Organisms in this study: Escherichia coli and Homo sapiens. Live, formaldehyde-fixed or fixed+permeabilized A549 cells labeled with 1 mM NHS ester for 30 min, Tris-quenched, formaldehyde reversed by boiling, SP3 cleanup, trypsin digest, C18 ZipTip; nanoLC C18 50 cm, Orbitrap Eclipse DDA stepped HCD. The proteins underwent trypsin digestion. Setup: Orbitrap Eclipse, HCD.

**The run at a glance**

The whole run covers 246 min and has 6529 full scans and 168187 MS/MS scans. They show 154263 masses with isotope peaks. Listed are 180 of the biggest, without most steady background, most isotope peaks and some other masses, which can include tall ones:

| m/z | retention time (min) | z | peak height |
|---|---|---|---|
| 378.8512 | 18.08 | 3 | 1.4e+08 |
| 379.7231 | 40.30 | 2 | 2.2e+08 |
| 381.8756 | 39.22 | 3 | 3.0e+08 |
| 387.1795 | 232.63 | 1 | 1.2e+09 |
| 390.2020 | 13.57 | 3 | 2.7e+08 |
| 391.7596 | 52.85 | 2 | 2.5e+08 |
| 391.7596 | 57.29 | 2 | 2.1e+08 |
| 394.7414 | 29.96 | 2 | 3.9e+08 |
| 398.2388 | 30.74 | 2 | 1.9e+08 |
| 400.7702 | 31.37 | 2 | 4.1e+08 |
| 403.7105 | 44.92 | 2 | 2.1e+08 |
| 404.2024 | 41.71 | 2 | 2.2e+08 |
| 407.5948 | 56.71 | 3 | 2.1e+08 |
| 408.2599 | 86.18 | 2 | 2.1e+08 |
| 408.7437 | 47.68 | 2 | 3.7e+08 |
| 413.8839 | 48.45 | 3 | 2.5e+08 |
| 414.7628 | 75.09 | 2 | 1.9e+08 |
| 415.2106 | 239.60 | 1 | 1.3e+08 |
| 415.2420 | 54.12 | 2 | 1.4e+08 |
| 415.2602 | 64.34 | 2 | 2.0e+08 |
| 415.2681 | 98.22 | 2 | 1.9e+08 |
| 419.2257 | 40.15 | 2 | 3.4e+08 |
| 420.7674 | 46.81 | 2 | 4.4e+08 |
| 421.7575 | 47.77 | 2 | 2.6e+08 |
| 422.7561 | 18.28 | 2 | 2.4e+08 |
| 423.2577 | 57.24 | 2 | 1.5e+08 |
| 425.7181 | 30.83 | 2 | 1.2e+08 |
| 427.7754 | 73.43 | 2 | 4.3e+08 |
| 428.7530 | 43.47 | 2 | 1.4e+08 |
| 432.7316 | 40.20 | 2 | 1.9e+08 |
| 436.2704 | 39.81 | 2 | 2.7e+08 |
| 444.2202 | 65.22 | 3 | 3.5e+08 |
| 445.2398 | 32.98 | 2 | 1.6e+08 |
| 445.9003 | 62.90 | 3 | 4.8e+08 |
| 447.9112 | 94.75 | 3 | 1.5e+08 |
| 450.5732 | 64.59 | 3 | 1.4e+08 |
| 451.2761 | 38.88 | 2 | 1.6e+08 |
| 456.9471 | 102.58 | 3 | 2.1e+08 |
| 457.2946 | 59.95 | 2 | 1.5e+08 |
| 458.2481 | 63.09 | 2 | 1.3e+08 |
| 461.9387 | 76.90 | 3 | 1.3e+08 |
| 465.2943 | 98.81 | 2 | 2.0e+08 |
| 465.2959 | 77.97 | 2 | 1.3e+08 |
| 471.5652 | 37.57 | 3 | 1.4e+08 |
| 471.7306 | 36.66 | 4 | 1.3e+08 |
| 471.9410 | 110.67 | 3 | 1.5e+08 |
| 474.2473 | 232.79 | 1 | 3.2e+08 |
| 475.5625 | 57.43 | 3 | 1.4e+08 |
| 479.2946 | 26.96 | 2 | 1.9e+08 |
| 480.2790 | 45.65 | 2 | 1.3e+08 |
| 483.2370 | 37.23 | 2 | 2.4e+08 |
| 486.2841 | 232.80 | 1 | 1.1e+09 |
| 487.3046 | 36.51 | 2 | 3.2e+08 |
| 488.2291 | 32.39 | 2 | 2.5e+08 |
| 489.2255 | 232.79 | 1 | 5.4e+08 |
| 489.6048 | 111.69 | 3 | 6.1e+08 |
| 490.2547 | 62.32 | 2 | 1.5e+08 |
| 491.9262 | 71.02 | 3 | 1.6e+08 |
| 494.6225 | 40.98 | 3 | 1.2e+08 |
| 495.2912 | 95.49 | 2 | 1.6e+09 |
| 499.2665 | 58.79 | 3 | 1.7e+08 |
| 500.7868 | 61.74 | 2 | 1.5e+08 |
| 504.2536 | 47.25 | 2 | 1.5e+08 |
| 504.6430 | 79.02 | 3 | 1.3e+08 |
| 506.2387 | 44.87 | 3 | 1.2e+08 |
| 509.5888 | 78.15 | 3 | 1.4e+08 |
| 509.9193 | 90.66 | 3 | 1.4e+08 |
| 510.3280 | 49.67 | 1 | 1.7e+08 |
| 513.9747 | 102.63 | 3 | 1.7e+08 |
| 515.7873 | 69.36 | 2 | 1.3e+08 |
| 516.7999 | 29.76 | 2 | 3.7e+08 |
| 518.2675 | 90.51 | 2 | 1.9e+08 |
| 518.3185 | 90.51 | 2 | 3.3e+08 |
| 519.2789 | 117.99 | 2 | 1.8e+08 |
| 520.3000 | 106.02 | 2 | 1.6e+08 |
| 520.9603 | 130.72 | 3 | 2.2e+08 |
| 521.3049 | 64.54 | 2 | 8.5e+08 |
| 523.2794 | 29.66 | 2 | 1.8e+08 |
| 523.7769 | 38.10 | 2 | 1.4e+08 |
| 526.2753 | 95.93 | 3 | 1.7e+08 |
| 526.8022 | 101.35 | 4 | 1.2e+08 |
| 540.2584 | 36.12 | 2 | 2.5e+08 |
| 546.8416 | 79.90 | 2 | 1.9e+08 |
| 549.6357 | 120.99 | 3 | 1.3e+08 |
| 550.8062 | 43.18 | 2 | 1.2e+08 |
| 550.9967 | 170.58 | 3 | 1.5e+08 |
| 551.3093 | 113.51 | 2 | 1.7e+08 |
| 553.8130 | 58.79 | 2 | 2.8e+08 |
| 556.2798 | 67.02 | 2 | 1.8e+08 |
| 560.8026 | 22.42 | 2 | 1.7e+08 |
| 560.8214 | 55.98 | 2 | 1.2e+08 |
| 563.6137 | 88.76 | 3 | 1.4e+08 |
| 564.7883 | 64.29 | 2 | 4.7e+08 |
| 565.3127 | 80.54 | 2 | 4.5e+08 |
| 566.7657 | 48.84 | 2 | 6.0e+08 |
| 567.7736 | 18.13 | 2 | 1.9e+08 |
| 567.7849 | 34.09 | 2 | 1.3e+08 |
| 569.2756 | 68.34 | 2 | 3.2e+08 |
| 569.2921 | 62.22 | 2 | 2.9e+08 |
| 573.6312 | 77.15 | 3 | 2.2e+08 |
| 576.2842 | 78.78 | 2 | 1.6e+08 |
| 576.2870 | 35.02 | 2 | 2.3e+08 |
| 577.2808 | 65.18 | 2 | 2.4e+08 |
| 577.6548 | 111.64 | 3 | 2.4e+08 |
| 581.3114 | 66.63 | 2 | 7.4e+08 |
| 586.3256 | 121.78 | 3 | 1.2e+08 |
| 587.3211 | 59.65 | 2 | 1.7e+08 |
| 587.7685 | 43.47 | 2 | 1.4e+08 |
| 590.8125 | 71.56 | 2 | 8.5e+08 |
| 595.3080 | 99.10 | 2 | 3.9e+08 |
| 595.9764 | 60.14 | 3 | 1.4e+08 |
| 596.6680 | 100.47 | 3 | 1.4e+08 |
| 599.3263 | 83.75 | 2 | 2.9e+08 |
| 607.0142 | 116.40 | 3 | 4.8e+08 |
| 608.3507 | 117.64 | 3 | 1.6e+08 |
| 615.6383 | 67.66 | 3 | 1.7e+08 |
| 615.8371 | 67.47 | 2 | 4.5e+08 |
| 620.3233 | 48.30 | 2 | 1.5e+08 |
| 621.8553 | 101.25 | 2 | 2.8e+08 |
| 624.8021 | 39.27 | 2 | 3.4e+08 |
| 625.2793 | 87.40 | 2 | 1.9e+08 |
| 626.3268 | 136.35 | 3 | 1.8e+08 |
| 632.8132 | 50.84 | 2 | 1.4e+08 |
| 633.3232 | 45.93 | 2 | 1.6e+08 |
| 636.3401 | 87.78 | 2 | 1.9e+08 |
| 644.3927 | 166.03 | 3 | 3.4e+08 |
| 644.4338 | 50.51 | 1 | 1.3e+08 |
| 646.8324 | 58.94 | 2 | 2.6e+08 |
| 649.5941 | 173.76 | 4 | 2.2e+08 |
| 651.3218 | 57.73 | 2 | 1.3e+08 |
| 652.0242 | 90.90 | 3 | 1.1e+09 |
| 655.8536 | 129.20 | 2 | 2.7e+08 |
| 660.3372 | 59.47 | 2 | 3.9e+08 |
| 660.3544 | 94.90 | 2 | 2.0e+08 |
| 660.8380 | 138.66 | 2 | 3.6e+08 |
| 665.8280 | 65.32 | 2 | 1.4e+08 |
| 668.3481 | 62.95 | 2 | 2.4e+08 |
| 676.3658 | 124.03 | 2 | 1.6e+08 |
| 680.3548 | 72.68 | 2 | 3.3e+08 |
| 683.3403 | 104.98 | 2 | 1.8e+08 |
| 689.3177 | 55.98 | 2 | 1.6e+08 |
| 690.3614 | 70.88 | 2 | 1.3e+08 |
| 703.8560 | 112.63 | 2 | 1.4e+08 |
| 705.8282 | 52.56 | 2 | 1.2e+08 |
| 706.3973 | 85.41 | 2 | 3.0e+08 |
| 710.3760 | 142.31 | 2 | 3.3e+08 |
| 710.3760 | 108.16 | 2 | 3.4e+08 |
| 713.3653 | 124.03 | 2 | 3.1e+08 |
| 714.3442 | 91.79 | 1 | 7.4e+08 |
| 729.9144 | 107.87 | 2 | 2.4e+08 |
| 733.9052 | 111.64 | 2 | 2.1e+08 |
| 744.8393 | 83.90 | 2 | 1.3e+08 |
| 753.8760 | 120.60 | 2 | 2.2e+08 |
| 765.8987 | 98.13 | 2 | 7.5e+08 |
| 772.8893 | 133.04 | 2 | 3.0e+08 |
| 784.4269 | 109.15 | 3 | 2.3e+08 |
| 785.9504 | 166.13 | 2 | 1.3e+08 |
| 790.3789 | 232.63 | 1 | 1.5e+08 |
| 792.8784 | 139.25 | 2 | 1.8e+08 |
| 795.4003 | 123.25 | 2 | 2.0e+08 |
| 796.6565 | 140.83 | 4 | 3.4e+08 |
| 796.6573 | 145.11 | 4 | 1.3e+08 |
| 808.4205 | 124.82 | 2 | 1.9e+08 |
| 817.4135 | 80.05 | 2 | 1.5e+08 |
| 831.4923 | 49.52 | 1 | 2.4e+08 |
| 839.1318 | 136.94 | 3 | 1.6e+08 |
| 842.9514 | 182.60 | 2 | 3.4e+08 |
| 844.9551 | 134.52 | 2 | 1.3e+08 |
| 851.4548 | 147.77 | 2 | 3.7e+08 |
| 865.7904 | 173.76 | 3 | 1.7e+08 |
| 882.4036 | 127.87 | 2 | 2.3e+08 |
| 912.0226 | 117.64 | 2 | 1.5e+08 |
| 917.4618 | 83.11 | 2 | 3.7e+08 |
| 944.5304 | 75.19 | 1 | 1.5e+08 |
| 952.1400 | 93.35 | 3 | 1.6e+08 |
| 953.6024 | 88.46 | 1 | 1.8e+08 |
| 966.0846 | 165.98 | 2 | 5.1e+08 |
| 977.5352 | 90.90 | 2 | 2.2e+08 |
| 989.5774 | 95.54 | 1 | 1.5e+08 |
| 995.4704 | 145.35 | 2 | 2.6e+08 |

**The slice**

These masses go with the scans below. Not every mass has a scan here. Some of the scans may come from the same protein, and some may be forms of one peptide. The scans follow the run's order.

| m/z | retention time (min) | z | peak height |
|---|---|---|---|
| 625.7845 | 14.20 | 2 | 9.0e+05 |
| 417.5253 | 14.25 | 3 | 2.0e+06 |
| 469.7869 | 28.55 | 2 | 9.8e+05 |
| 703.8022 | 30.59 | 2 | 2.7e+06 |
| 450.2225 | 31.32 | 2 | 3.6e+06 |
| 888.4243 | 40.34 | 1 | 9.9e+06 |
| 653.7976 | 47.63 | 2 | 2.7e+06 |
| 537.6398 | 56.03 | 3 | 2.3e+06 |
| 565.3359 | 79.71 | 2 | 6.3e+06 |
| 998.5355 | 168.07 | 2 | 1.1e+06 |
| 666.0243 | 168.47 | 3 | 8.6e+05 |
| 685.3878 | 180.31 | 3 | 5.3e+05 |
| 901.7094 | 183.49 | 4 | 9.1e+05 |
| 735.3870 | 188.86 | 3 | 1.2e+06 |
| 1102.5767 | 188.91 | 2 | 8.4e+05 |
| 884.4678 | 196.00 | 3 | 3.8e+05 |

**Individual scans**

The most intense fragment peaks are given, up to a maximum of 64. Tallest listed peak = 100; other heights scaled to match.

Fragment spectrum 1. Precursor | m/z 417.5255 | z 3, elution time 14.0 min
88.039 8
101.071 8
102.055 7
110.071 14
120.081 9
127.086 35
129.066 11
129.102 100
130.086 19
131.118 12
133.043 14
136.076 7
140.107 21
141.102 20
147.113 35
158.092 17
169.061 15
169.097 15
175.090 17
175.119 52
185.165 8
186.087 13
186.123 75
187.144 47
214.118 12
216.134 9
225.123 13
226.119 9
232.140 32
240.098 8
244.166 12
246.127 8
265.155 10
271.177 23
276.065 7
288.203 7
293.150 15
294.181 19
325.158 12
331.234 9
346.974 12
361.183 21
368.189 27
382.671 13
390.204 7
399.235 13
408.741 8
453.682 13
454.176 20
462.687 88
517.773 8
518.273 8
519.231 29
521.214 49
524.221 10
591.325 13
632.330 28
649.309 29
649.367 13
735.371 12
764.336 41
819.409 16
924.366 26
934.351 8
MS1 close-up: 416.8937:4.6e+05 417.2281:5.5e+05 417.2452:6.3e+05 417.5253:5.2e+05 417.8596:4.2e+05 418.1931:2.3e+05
Peak identities: [(175.12, "y1"), (232.14, "y2"), (361.18, "y3"), (521.21, "y4"), (649.31, "y5"), (325.16, "y5²⁺"), (764.34, "y6"), (382.67, "y6²⁺"), (924.37, "y7"), (462.69, "y7²⁺"), (519.23, "y8²⁺"), (214.12, "b2"), (158.09, "y1-NH3"), (453.68, "y7-H2O²⁺"), (454.18, "y7-NH3²⁺"), (186.12, "a2"), (276.07, "internal-C[Carbamidomethyl]D"), (88.04, "D immonium"), (102.06, "E immonium"), (133.04, "C(cam) immonium")]
Call: NVIC[Carbamidomethyl]DKC[Carbamidomethyl]EGR
ID confidence: 99%
Protein: DnaJ homolog subfamily A member 1 (DNAJA1, P31689)

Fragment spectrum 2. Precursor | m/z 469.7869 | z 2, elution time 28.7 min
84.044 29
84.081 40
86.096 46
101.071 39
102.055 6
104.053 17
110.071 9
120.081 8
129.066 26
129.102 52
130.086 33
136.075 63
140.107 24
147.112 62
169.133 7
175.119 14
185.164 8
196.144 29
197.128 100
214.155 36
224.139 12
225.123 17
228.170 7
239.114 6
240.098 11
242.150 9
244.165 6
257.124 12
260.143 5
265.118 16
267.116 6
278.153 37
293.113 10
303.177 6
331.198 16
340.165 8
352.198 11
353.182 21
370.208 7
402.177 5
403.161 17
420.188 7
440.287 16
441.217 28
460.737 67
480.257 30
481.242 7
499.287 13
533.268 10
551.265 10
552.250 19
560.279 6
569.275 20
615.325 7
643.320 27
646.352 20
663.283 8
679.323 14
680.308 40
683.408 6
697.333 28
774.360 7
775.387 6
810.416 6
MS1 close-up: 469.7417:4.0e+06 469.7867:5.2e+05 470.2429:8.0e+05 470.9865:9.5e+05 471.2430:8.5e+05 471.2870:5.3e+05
Peak identities: [(147.11, "y1"), (331.20, "y3"), (499.29, "y5"), (683.41, "y6"), (440.29, "b3"), (129.10, "y1-H2O"), (130.09, "y1-NH3"), (228.17, "a2"), (84.08, "K-NH3 immonium")]
Call: K[Propionyl]AK[Propionyl]PAPSK
ID confidence: 40%
Other candidates: none of these, probability 60%
Protein: Activator of 90 kDa heat shock protein ATPase homolog 1 (AHSA1, O95433), if the peptide is right

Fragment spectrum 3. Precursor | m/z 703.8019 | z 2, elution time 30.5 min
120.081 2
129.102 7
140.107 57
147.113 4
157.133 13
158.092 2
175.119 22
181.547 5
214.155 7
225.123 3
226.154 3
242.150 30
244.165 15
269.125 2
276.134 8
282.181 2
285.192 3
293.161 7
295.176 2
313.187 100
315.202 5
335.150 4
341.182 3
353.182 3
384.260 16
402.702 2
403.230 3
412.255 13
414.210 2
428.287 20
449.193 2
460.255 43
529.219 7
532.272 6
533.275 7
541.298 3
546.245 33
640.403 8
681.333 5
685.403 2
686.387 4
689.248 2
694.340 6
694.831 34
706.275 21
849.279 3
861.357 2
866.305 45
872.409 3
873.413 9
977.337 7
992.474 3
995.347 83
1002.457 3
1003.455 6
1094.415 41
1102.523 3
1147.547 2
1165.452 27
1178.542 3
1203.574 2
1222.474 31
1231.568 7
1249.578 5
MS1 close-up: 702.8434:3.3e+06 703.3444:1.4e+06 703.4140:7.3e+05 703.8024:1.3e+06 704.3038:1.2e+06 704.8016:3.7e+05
Peak identities: [(175.12, "y1"), (335.15, "y2"), (449.19, "y3"), (546.25, "y4"), (706.28, "y5"), (866.31, "y6"), (995.35, "y7"), (1094.42, "y8"), (1165.45, "y9"), (1222.47, "y10"), (242.15, "b2"), (313.19, "b3"), (412.26, "b4"), (541.30, "b5"), (861.36, "b7"), (158.09, "y1-NH3"), (529.22, "y4-NH3"), (689.25, "y5-NH3"), (849.28, "y6-NH3"), (977.34, "y7-H2O"), (225.12, "b2-NH3"), (295.18, "b3-H2O"), (157.13, "a1"), (214.16, "a2"), (285.19, "a3"), (384.26, "a4")]
Call: K[Propionyl]GAVEC[Carbamidomethyl]C[Carbamidomethyl]PNC[Carbamidomethyl]R
ID confidence: 85%
Other candidates: [Propionyl]-KGAVEC[Carbamidomethyl]C[Carbamidomethyl]PNC[Carbamidomethyl]R, probability 5%
The fragments leave the site open.
Protein: DnaJ homolog subfamily A member 1 (DNAJA1, P31689)

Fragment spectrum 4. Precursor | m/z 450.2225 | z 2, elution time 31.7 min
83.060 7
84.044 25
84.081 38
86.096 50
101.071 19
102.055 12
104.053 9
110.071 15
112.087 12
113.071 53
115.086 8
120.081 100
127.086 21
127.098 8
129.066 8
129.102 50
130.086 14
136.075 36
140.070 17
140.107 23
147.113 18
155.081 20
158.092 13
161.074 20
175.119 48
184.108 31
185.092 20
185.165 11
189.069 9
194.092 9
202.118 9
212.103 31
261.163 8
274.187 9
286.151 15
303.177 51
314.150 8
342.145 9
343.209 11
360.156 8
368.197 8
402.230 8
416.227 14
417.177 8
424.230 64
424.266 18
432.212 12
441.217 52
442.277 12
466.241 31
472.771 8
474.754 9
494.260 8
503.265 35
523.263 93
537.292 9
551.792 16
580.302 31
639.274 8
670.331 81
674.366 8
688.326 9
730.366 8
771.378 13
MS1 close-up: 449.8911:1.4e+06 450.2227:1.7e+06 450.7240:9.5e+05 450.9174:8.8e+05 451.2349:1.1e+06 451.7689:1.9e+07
Peak identities: [(175.12, "y1"), (303.18, "y3"), (466.24, "y4"), (523.26, "y5"), (670.33, "y6"), (771.38, "y7"), (158.09, "y1-NH3"), (286.15, "y3-NH3"), (212.10, "b2-H2O"), (360.16, "b3-NH3"), (417.18, "b4-NH3"), (101.07, "a1"), (202.12, "a2"), (441.22, "prec-H2O²⁺"), (129.07, "internal-GA"), (84.04, "Q-NH3 immonium"), (112.09, "R-NH3 immonium"), (120.08, "F immonium"), (136.08, "Y immonium")]
Call: QTFGYGAR
ID confidence: 99%
Protein: Activator of 90 kDa heat shock protein ATPase homolog 1 (AHSA1, O95433)

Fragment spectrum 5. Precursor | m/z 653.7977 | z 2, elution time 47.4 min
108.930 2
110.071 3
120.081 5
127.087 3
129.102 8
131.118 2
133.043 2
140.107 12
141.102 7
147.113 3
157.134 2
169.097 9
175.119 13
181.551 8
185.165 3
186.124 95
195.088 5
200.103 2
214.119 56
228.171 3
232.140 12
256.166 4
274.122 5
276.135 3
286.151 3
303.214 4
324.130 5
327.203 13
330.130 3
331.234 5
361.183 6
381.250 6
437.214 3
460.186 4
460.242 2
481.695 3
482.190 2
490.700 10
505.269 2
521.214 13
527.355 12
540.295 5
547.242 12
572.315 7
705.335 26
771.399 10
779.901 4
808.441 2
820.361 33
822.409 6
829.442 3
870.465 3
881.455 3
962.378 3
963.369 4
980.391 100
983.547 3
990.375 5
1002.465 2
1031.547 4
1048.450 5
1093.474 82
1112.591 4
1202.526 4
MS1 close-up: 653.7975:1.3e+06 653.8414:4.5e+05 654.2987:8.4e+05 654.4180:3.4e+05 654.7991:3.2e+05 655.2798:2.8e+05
Relative to scan 1, the neutral mass is about 56.03 Da heavier. Recurring here: that scan's b2, y1, y2, y3 and y4. Shifted by that mass, divided by the ion's charge: scan 1's y5 to 705.34, y6 to 820.36, y7 to 980.39, y7²⁺ to 490.70, y8²⁺ to 547.24.
Peak identities: [(175.12, "y1"), (232.14, "y2"), (361.18, "y3"), (521.21, "y4"), (705.34, "y5"), (820.36, "y6"), (980.39, "y7"), (490.70, "y7²⁺"), (1093.47, "y8"), (547.24, "y8²⁺"), (214.12, "b2"), (327.20, "b3"), (962.38, "y7-H2O"), (963.37, "y7-NH3"), (481.70, "y7-H2O²⁺"), (482.19, "y7-NH3²⁺"), (186.12, "a2"), (274.12, "internal-IC[Carbamidomethyl]"), (460.19, "internal-C[Carbamidomethyl]DK[Propionyl]"), (133.04, "C(cam) immonium")]
Call: NVIC[Carbamidomethyl]DK[Propionyl]C[Carbamidomethyl]EGR
ID confidence: 90%
Protein: DnaJ homolog subfamily A member 1 (DNAJA1, P31689)

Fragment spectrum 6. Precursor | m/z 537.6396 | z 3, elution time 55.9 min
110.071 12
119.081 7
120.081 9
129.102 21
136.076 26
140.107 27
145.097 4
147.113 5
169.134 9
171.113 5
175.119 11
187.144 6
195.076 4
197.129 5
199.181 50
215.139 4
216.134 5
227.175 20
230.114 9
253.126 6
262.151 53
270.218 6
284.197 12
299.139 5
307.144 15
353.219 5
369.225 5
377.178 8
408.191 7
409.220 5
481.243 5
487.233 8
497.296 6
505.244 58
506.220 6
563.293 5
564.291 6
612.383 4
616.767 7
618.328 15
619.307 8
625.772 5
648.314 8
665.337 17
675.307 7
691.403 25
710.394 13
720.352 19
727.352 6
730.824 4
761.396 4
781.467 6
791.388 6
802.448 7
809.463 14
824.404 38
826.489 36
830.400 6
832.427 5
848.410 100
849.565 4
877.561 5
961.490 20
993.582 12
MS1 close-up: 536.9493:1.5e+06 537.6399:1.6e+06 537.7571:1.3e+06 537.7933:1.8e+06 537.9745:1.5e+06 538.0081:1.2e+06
Peak identities: [(147.11, "y1"), (307.14, "y2"), (408.19, "y3"), (505.24, "y4"), (253.13, "y4²⁺"), (618.33, "y5"), (802.45, "y6"), (691.40, "y12²⁺"), (230.11, "b2"), (710.39, "b7"), (809.46, "b8"), (993.58, "b9"), (497.30, "b9²⁺"), (129.10, "y1-H2O"), (487.23, "y4-H2O"), (781.47, "a8"), (353.22, "internal-PVGV")]
Call: TQARPVGVK[Propionyl]IPTC[Carbamidomethyl]K
ID confidence: 90%
Protein: Activator of 90 kDa heat shock protein ATPase homolog 1 (AHSA1, O95433)

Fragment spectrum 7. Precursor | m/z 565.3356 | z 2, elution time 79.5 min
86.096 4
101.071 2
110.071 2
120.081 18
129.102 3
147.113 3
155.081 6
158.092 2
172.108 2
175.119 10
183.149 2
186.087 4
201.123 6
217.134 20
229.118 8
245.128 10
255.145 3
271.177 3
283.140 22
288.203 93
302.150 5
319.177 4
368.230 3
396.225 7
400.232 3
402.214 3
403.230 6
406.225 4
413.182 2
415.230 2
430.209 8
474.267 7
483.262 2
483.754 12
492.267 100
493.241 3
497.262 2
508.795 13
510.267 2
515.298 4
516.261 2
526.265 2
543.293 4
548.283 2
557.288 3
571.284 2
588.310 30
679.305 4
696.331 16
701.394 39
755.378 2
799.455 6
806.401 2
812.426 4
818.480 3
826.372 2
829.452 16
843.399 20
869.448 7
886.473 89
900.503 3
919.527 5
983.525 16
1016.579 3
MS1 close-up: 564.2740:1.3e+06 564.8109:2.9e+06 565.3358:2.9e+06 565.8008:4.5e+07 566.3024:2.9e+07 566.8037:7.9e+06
Peak identities: [(147.11, "y1"), (818.48, "y6"), (919.53, "y7"), (1016.58, "y8"), (508.80, "y8²⁺"), (129.10, "y1-H2O"), (183.15, "a2"), (86.10, "L/I immonium")]
Call: IPTC[Carbamidomethyl]K[Propionyl]ITLK
ID confidence: 35%
Other candidates: none of these, probability 65%
Protein: Activator of 90 kDa heat shock protein ATPase homolog 1 (AHSA1, O95433), if the peptide is right

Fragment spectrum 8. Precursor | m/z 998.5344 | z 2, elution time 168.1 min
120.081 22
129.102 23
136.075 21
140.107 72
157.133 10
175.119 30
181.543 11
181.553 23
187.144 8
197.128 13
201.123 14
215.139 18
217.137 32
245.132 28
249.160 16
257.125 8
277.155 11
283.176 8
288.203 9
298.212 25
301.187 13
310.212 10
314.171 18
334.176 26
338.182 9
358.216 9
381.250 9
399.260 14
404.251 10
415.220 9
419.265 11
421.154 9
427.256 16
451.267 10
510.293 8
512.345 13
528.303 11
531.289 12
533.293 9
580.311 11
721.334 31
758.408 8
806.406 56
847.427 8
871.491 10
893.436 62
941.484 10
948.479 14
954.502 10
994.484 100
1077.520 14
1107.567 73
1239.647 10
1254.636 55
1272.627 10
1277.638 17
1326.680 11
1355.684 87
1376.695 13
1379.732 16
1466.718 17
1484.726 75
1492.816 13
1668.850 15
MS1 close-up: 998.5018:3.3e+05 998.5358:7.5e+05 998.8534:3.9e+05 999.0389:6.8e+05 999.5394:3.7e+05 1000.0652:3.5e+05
Peak identities: [(175.12, "y1"), (338.18, "y2"), (451.27, "y3"), (580.31, "y4"), (806.41, "y6"), (893.44, "y7"), (994.48, "y8"), (1107.57, "y9"), (1254.64, "y10"), (1355.68, "y11"), (1484.73, "y12"), (1668.85, "y13"), (215.14, "b2"), (512.35, "b4"), (1466.72, "y12-H2O"), (197.13, "b2-H2O"), (310.21, "b3-H2O"), (871.49, "b7-H2O"), (187.14, "a2"), (249.16, "internal-LY-CO"), (277.16, "internal-LY"), (298.21, "internal-LK[Propionyl]"), (314.17, "internal-K[Propionyl]E"), (381.25, "internal-TLK[Propionyl]-H2O"), (399.26, "internal-TLK[Propionyl]"), (415.22, "internal-K[Propionyl]ET"), (427.26, "internal-LK[Propionyl]E"), (528.30, "internal-TLK[Propionyl]E"), (120.08, "F immonium"), (136.08, "Y immonium")]
Call: ITLK[Propionyl]ETFLTSPEELYR
ID confidence: 90%
Protein: Activator of 90 kDa heat shock protein ATPase homolog 1 (AHSA1, O95433)

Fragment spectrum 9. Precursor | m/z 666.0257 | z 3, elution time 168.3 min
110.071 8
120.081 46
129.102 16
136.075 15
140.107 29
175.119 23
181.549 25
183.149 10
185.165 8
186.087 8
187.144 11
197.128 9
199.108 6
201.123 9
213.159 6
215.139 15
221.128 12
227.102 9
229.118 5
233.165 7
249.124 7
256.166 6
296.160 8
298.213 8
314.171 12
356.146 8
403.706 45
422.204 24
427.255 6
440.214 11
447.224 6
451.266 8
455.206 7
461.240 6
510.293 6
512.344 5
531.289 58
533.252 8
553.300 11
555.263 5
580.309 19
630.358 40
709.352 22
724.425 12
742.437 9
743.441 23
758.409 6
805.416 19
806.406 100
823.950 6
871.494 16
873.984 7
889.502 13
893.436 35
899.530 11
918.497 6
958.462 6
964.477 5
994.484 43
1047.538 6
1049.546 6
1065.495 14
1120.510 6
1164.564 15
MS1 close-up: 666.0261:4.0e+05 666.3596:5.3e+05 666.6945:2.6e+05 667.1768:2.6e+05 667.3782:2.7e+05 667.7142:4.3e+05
The same neutral mass as scan 8, at another charge and at about the same time. Recurring here: that scan's b2, b4, y1, y3, y4, y6, y7 and y8.
Peak identities: [(175.12, "y1"), (451.27, "y3"), (580.31, "y4"), (709.35, "y5"), (806.41, "y6"), (403.71, "y6²⁺"), (893.44, "y7"), (447.22, "y7²⁺"), (994.48, "y8"), (215.14, "b2"), (512.34, "b4"), (742.44, "b6"), (889.50, "b7"), (197.13, "b2-H2O"), (724.43, "b6-H2O"), (871.49, "b7-H2O"), (187.14, "a2"), (199.11, "internal-PE-CO"), (221.13, "internal-TF-CO"), (227.10, "internal-PE"), (249.12, "internal-TF"), (296.16, "internal-K[Propionyl]E-H2O"), (298.21, "internal-LK[Propionyl]"), (314.17, "internal-K[Propionyl]E"), (356.15, "internal-PEE"), (427.26, "internal-LK[Propionyl]E"), (120.08, "F immonium"), (136.08, "Y immonium")]
Call: ITLK[Propionyl]ETFLTSPEELYR
ID confidence: 90%
Protein: Activator of 90 kDa heat shock protein ATPase homolog 1 (AHSA1, O95433)

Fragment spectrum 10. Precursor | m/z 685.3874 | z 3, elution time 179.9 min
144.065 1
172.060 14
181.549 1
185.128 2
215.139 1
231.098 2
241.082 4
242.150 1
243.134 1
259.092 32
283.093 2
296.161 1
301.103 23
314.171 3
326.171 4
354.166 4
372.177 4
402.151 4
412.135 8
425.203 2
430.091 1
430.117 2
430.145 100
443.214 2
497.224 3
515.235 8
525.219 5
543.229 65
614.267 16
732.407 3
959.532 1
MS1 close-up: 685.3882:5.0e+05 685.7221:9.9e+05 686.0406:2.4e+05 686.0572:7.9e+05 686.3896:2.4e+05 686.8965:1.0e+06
Peak identities: [(732.41, "y6"), (959.53, "y8"), (242.15, "b2"), (185.13, "y1-H2O")]
Call: LQPIALSC[Carbamidomethyl]VLNIGAC[Carbamidomethyl]KLK[Propionyl]
ID confidence: 30%
Other candidates: LQPIALSC[Carbamidomethyl]VLNIGAC[Carbamidomethyl]K[Propionyl]LK, probability 10%; none of these, probability 60%
The fragments leave the site open.
Protein: Peptidyl-prolyl cis-trans isomerase D (PPID, Q08752), if the peptide is right

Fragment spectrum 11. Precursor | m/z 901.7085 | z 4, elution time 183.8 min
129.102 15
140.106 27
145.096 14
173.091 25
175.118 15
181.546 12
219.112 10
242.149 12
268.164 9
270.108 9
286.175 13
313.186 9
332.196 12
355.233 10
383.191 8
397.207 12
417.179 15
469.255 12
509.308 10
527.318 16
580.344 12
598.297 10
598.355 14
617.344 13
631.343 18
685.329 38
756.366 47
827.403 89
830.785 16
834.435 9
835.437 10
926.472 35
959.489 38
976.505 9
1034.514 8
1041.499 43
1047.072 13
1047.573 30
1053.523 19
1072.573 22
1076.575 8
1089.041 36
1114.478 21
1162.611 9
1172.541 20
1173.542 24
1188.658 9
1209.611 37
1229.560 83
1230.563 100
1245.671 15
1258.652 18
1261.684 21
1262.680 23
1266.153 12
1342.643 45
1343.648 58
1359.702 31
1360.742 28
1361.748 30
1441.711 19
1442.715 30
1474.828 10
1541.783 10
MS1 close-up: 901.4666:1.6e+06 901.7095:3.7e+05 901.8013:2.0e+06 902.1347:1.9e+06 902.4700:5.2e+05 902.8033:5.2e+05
Peak identities: [(175.12, "y1"), (1047.57, "y18²⁺"), (1245.67, "y22²⁺"), (830.79, "y22³⁺"), (685.33, "b6"), (1114.48, "b10")]
Call: ITFHGEGDQEPGLEPGDIIIVLDQK[Carbamidomethyl]DHAVFTR
ID confidence: 20%
Other candidates: ITFHGEGDQEPGLEPGDIIIVLDQKDH[Carbamidomethyl]AVFTR, probability 5%; none of these, probability 75%
The fragments leave the site open.
Protein: DnaJ homolog subfamily A member 1 (DNAJA1, P31689), if the peptide is right

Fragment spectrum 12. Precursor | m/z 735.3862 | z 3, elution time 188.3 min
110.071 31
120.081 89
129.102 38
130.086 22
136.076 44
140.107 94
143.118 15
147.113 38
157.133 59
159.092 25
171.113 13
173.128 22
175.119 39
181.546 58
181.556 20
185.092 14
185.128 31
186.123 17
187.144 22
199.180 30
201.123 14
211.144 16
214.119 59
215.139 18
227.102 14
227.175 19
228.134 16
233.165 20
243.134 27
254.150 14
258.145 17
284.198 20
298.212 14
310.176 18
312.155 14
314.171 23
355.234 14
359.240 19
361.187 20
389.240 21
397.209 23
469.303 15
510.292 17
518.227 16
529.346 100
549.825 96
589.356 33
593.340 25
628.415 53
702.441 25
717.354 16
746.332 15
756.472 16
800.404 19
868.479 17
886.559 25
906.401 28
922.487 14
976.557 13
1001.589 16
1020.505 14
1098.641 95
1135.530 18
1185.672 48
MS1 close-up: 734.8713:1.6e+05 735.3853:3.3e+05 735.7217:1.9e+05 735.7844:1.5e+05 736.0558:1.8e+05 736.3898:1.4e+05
Peak identities: [(147.11, "y1"), (389.24, "y3"), (589.36, "y5"), (702.44, "y6"), (886.56, "y7"), (1001.59, "y8"), (1098.64, "y9"), (549.83, "y9²⁺"), (1185.67, "y10"), (593.34, "y10²⁺"), (922.49, "y16²⁺"), (214.12, "b2"), (361.19, "b3"), (906.40, "b8"), (129.10, "y1-H2O"), (130.09, "y1-NH3"), (258.15, "y2-H2O"), (186.12, "a2"), (397.21, "internal-PDK[Propionyl]"), (510.29, "internal-PDK[Propionyl]L"), (120.08, "F immonium")]
Call: VNFPEN[Deamidated]GFLSPDK[Propionyl]LSLLEK
ID confidence: 90%
Protein: DnaJ homolog subfamily A member 1 (DNAJA1, P31689)

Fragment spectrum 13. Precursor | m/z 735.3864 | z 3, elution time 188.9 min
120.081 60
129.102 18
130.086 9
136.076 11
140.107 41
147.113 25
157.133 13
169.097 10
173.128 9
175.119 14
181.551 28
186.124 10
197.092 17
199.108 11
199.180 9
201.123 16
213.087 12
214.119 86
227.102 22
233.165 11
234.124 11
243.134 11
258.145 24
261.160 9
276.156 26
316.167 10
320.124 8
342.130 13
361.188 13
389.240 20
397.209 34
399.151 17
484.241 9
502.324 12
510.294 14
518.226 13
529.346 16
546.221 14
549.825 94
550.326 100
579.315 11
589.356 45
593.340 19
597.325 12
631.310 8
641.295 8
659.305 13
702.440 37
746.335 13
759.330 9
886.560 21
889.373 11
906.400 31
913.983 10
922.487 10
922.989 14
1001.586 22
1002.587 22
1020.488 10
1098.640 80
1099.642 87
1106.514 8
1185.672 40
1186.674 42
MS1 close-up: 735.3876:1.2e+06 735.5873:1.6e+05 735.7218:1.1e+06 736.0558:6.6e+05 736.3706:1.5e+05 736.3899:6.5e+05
The same precursor as scan 12. The peaks in common include scan 12's y6, y7, y8, y9, y9²⁺, y10, y10²⁺ and y16²⁺.
Peak identities: [(147.11, "y1"), (276.16, "y2"), (389.24, "y3"), (502.32, "y4"), (589.36, "y5"), (702.44, "y6"), (886.56, "y7"), (1001.59, "y8"), (1098.64, "y9"), (549.83, "y9²⁺"), (1185.67, "y10"), (593.34, "y10²⁺"), (922.49, "y16²⁺"), (214.12, "b2"), (361.19, "b3"), (759.33, "b7"), (906.40, "b8"), (1106.51, "b10"), (129.10, "y1-H2O"), (130.09, "y1-NH3"), (258.15, "y2-H2O"), (913.98, "y16-NH3²⁺"), (197.09, "b2-NH3"), (889.37, "b8-NH3"), (186.12, "a2"), (173.13, "internal-LS-CO"), (199.11, "internal-PE-CO"), (201.12, "internal-LS"), (213.09, "internal-PD"), (227.10, "internal-PE"), (233.17, "internal-FL-CO"), (243.13, "internal-LE"), (261.16, "internal-FL"), (320.12, "internal-N[Deamidated]GF"), (342.13, "internal-PEN[Deamidated]"), (397.21, "internal-PDK[Propionyl]"), (399.15, "internal-PEN[Deamidated]G"), (484.24, "internal-SPDK[Propionyl]"), (510.29, "internal-PDK[Propionyl]L"), (546.22, "internal-PEN[Deamidated]GF"), (597.33, "internal-PDK[Propionyl]LS"), (659.31, "internal-PEN[Deamidated]GFL"), (120.08, "F immonium"), (550.33, "y9²⁺ isotope"), (922.99, "y16²⁺ isotope"), (1002.59, "y8 isotope"), (1099.64, "y9 isotope"), (1186.67, "y10 isotope")]
Call: VNFPEN[Deamidated]GFLSPDK[Propionyl]LSLLEK
ID confidence: 90%
Protein: DnaJ homolog subfamily A member 1 (DNAJA1, P31689)

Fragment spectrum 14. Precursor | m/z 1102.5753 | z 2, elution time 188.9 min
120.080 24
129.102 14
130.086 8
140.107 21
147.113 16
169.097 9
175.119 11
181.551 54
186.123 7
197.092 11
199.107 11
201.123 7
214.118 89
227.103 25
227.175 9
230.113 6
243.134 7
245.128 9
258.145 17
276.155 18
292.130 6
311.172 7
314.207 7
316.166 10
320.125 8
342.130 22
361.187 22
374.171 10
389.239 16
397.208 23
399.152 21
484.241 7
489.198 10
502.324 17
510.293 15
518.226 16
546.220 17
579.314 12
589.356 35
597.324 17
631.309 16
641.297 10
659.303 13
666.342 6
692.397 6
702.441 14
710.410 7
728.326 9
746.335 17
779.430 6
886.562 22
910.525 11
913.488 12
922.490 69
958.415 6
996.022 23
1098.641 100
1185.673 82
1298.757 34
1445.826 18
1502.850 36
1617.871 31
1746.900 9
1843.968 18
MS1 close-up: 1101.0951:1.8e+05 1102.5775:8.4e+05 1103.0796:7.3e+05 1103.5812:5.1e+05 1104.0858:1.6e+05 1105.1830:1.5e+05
Same neutral mass as scan 12, at another charge. Recurring here: that scan's y1, y3, y5, y6, y7, y9, y10 and y16²⁺.
Peak identities: [(147.11, "y1"), (276.16, "y2"), (389.24, "y3"), (502.32, "y4"), (589.36, "y5"), (702.44, "y6"), (886.56, "y7"), (1098.64, "y9"), (1185.67, "y10"), (1298.76, "y11"), (1445.83, "y12"), (1502.85, "y13"), (1617.87, "y14"), (1843.97, "y16"), (922.49, "y16²⁺"), (996.02, "y17²⁺"), (214.12, "b2"), (361.19, "b3"), (129.10, "y1-H2O"), (130.09, "y1-NH3"), (258.15, "y2-H2O"), (913.49, "y16-H2O²⁺"), (197.09, "b2-NH3"), (186.12, "a2"), (199.11, "internal-PE-CO"), (201.12, "internal-LS"), (227.10, "internal-PE"), (227.18, "internal-LL"), (243.13, "internal-LE"), (245.13, "internal-FP"), (314.21, "internal-LSL"), (320.13, "internal-N[Deamidated]GF"), (342.13, "internal-PEN[Deamidated]"), (374.17, "internal-FPE"), (397.21, "internal-PDK[Propionyl]"), (399.15, "internal-PEN[Deamidated]G"), (484.24, "internal-SPDK[Propionyl]"), (489.20, "internal-FPEN[Deamidated]"), (510.29, "internal-PDK[Propionyl]L"), (546.22, "internal-PEN[Deamidated]GF"), (597.32, "internal-PDK[Propionyl]LS"), (659.30, "internal-PEN[Deamidated]GFL"), (710.41, "internal-PDK[Propionyl]LSL"), (120.08, "F immonium")]
Call: VNFPEN[Deamidated]GFLSPDK[Propionyl]LSLLEK
ID confidence: 90%
Protein: DnaJ homolog subfamily A member 1 (DNAJA1, P31689)

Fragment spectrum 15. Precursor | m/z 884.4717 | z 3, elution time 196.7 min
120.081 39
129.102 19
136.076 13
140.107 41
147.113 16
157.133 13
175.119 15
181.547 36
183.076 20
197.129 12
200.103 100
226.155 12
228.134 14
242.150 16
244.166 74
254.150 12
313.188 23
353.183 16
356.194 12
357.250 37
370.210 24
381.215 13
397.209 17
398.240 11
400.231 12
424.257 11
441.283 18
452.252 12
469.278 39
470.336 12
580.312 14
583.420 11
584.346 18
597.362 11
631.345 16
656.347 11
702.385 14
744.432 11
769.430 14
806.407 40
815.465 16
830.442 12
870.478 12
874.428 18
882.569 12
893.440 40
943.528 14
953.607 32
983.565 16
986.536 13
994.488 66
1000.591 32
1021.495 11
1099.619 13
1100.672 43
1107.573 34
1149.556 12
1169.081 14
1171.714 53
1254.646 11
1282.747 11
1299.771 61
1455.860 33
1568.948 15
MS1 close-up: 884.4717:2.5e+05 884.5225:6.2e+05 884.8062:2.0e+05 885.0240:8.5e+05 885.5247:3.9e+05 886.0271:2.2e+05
Relative to scan 9, this peptide measures about 655.34 Da heavier. Shared peaks include scan 9's y1, y4, y6, y7 and y8. Shifted by that mass: that scan's b2 to 870.48 (b7 here).
Peak identities: [(175.12, "y1"), (580.31, "y4"), (806.41, "y6"), (893.44, "y7"), (994.49, "y8"), (1107.57, "y9"), (1254.65, "y10"), (656.35, "b5"), (769.43, "b6"), (870.48, "b7"), (983.57, "b8"), (584.35, "b9²⁺"), (120.08, "F immonium"), (136.08, "Y immonium")]
Call: IPTC[Carbamidomethyl]K[Propionyl]ITLK[Propionyl]ETFLTSPEELYR
ID confidence: 70%
Other candidates: none of these, probability 30%
Protein: Activator of 90 kDa heat shock protein ATPase homolog 1 (AHSA1, O95433), if the peptide is right

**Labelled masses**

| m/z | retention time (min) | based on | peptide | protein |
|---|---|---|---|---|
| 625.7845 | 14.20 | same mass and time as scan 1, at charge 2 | NVIC[Carbamidomethyl]DKC[Carbamidomethyl]EGR | DNAJA1 |
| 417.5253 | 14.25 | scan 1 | NVIC[Carbamidomethyl]DKC[Carbamidomethyl]EGR | DNAJA1 |
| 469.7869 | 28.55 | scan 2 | K[Propionyl]AK[Propionyl]PAPSK (only a guess) | AHSA1, if the peptide is right |
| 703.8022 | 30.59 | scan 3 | K[Propionyl]GAVEC[Carbamidomethyl]C[Carbamidomethyl]PNC[Carbamidomethyl]R (site uncertain) | DNAJA1 |
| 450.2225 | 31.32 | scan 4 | QTFGYGAR | AHSA1 |
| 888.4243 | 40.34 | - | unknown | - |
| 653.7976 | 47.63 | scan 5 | NVIC[Carbamidomethyl]DK[Propionyl]C[Carbamidomethyl]EGR | DNAJA1 |
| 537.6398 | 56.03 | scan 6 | TQARPVGVK[Propionyl]IPTC[Carbamidomethyl]K | AHSA1 |
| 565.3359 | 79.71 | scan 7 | IPTC[Carbamidomethyl]K[Propionyl]ITLK (only a guess) | AHSA1, if the peptide is right |
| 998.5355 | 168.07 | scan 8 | ITLK[Propionyl]ETFLTSPEELYR | AHSA1 |
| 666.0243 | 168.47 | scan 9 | ITLK[Propionyl]ETFLTSPEELYR | AHSA1 |
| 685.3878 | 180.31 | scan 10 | LQPIALSC[Carbamidomethyl]VLNIGAC[Carbamidomethyl]KLK[Propionyl] (only a guess) | PPID, if the peptide is right |
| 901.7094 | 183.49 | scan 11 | ITFHGEGDQEPGLEPGDIIIVLDQK[Carbamidomethyl]DHAVFTR (only a guess) | DNAJA1, if the peptide is right |
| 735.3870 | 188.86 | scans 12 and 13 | VNFPEN[Deamidated]GFLSPDK[Propionyl]LSLLEK | DNAJA1 |
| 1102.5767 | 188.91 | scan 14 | VNFPEN[Deamidated]GFLSPDK[Propionyl]LSLLEK | DNAJA1 |
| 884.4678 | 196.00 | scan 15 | IPTC[Carbamidomethyl]K[Propionyl]ITLK[Propionyl]ETFLTSPEELYR (uncertain) | AHSA1, if the peptide is right |

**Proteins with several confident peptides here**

- Scans 1, 3, 5, 12, 13 and 14: 3 peptides of DnaJ homolog subfamily A member 1 (DNAJA1, P31689). These scans cover residues 131-140, 144-154 and 326-344 of its 397 residues. Scan 11 may belong here too.
- Scans 4, 6, 8 and 9: 3 peptides of Activator of 90 kDa heat shock protein ATPase homolog 1 (AHSA1, O95433). These scans cover residues 195-224 and 329-336 of its 338 residues. Scans 2, 7 and 15 may belong here too.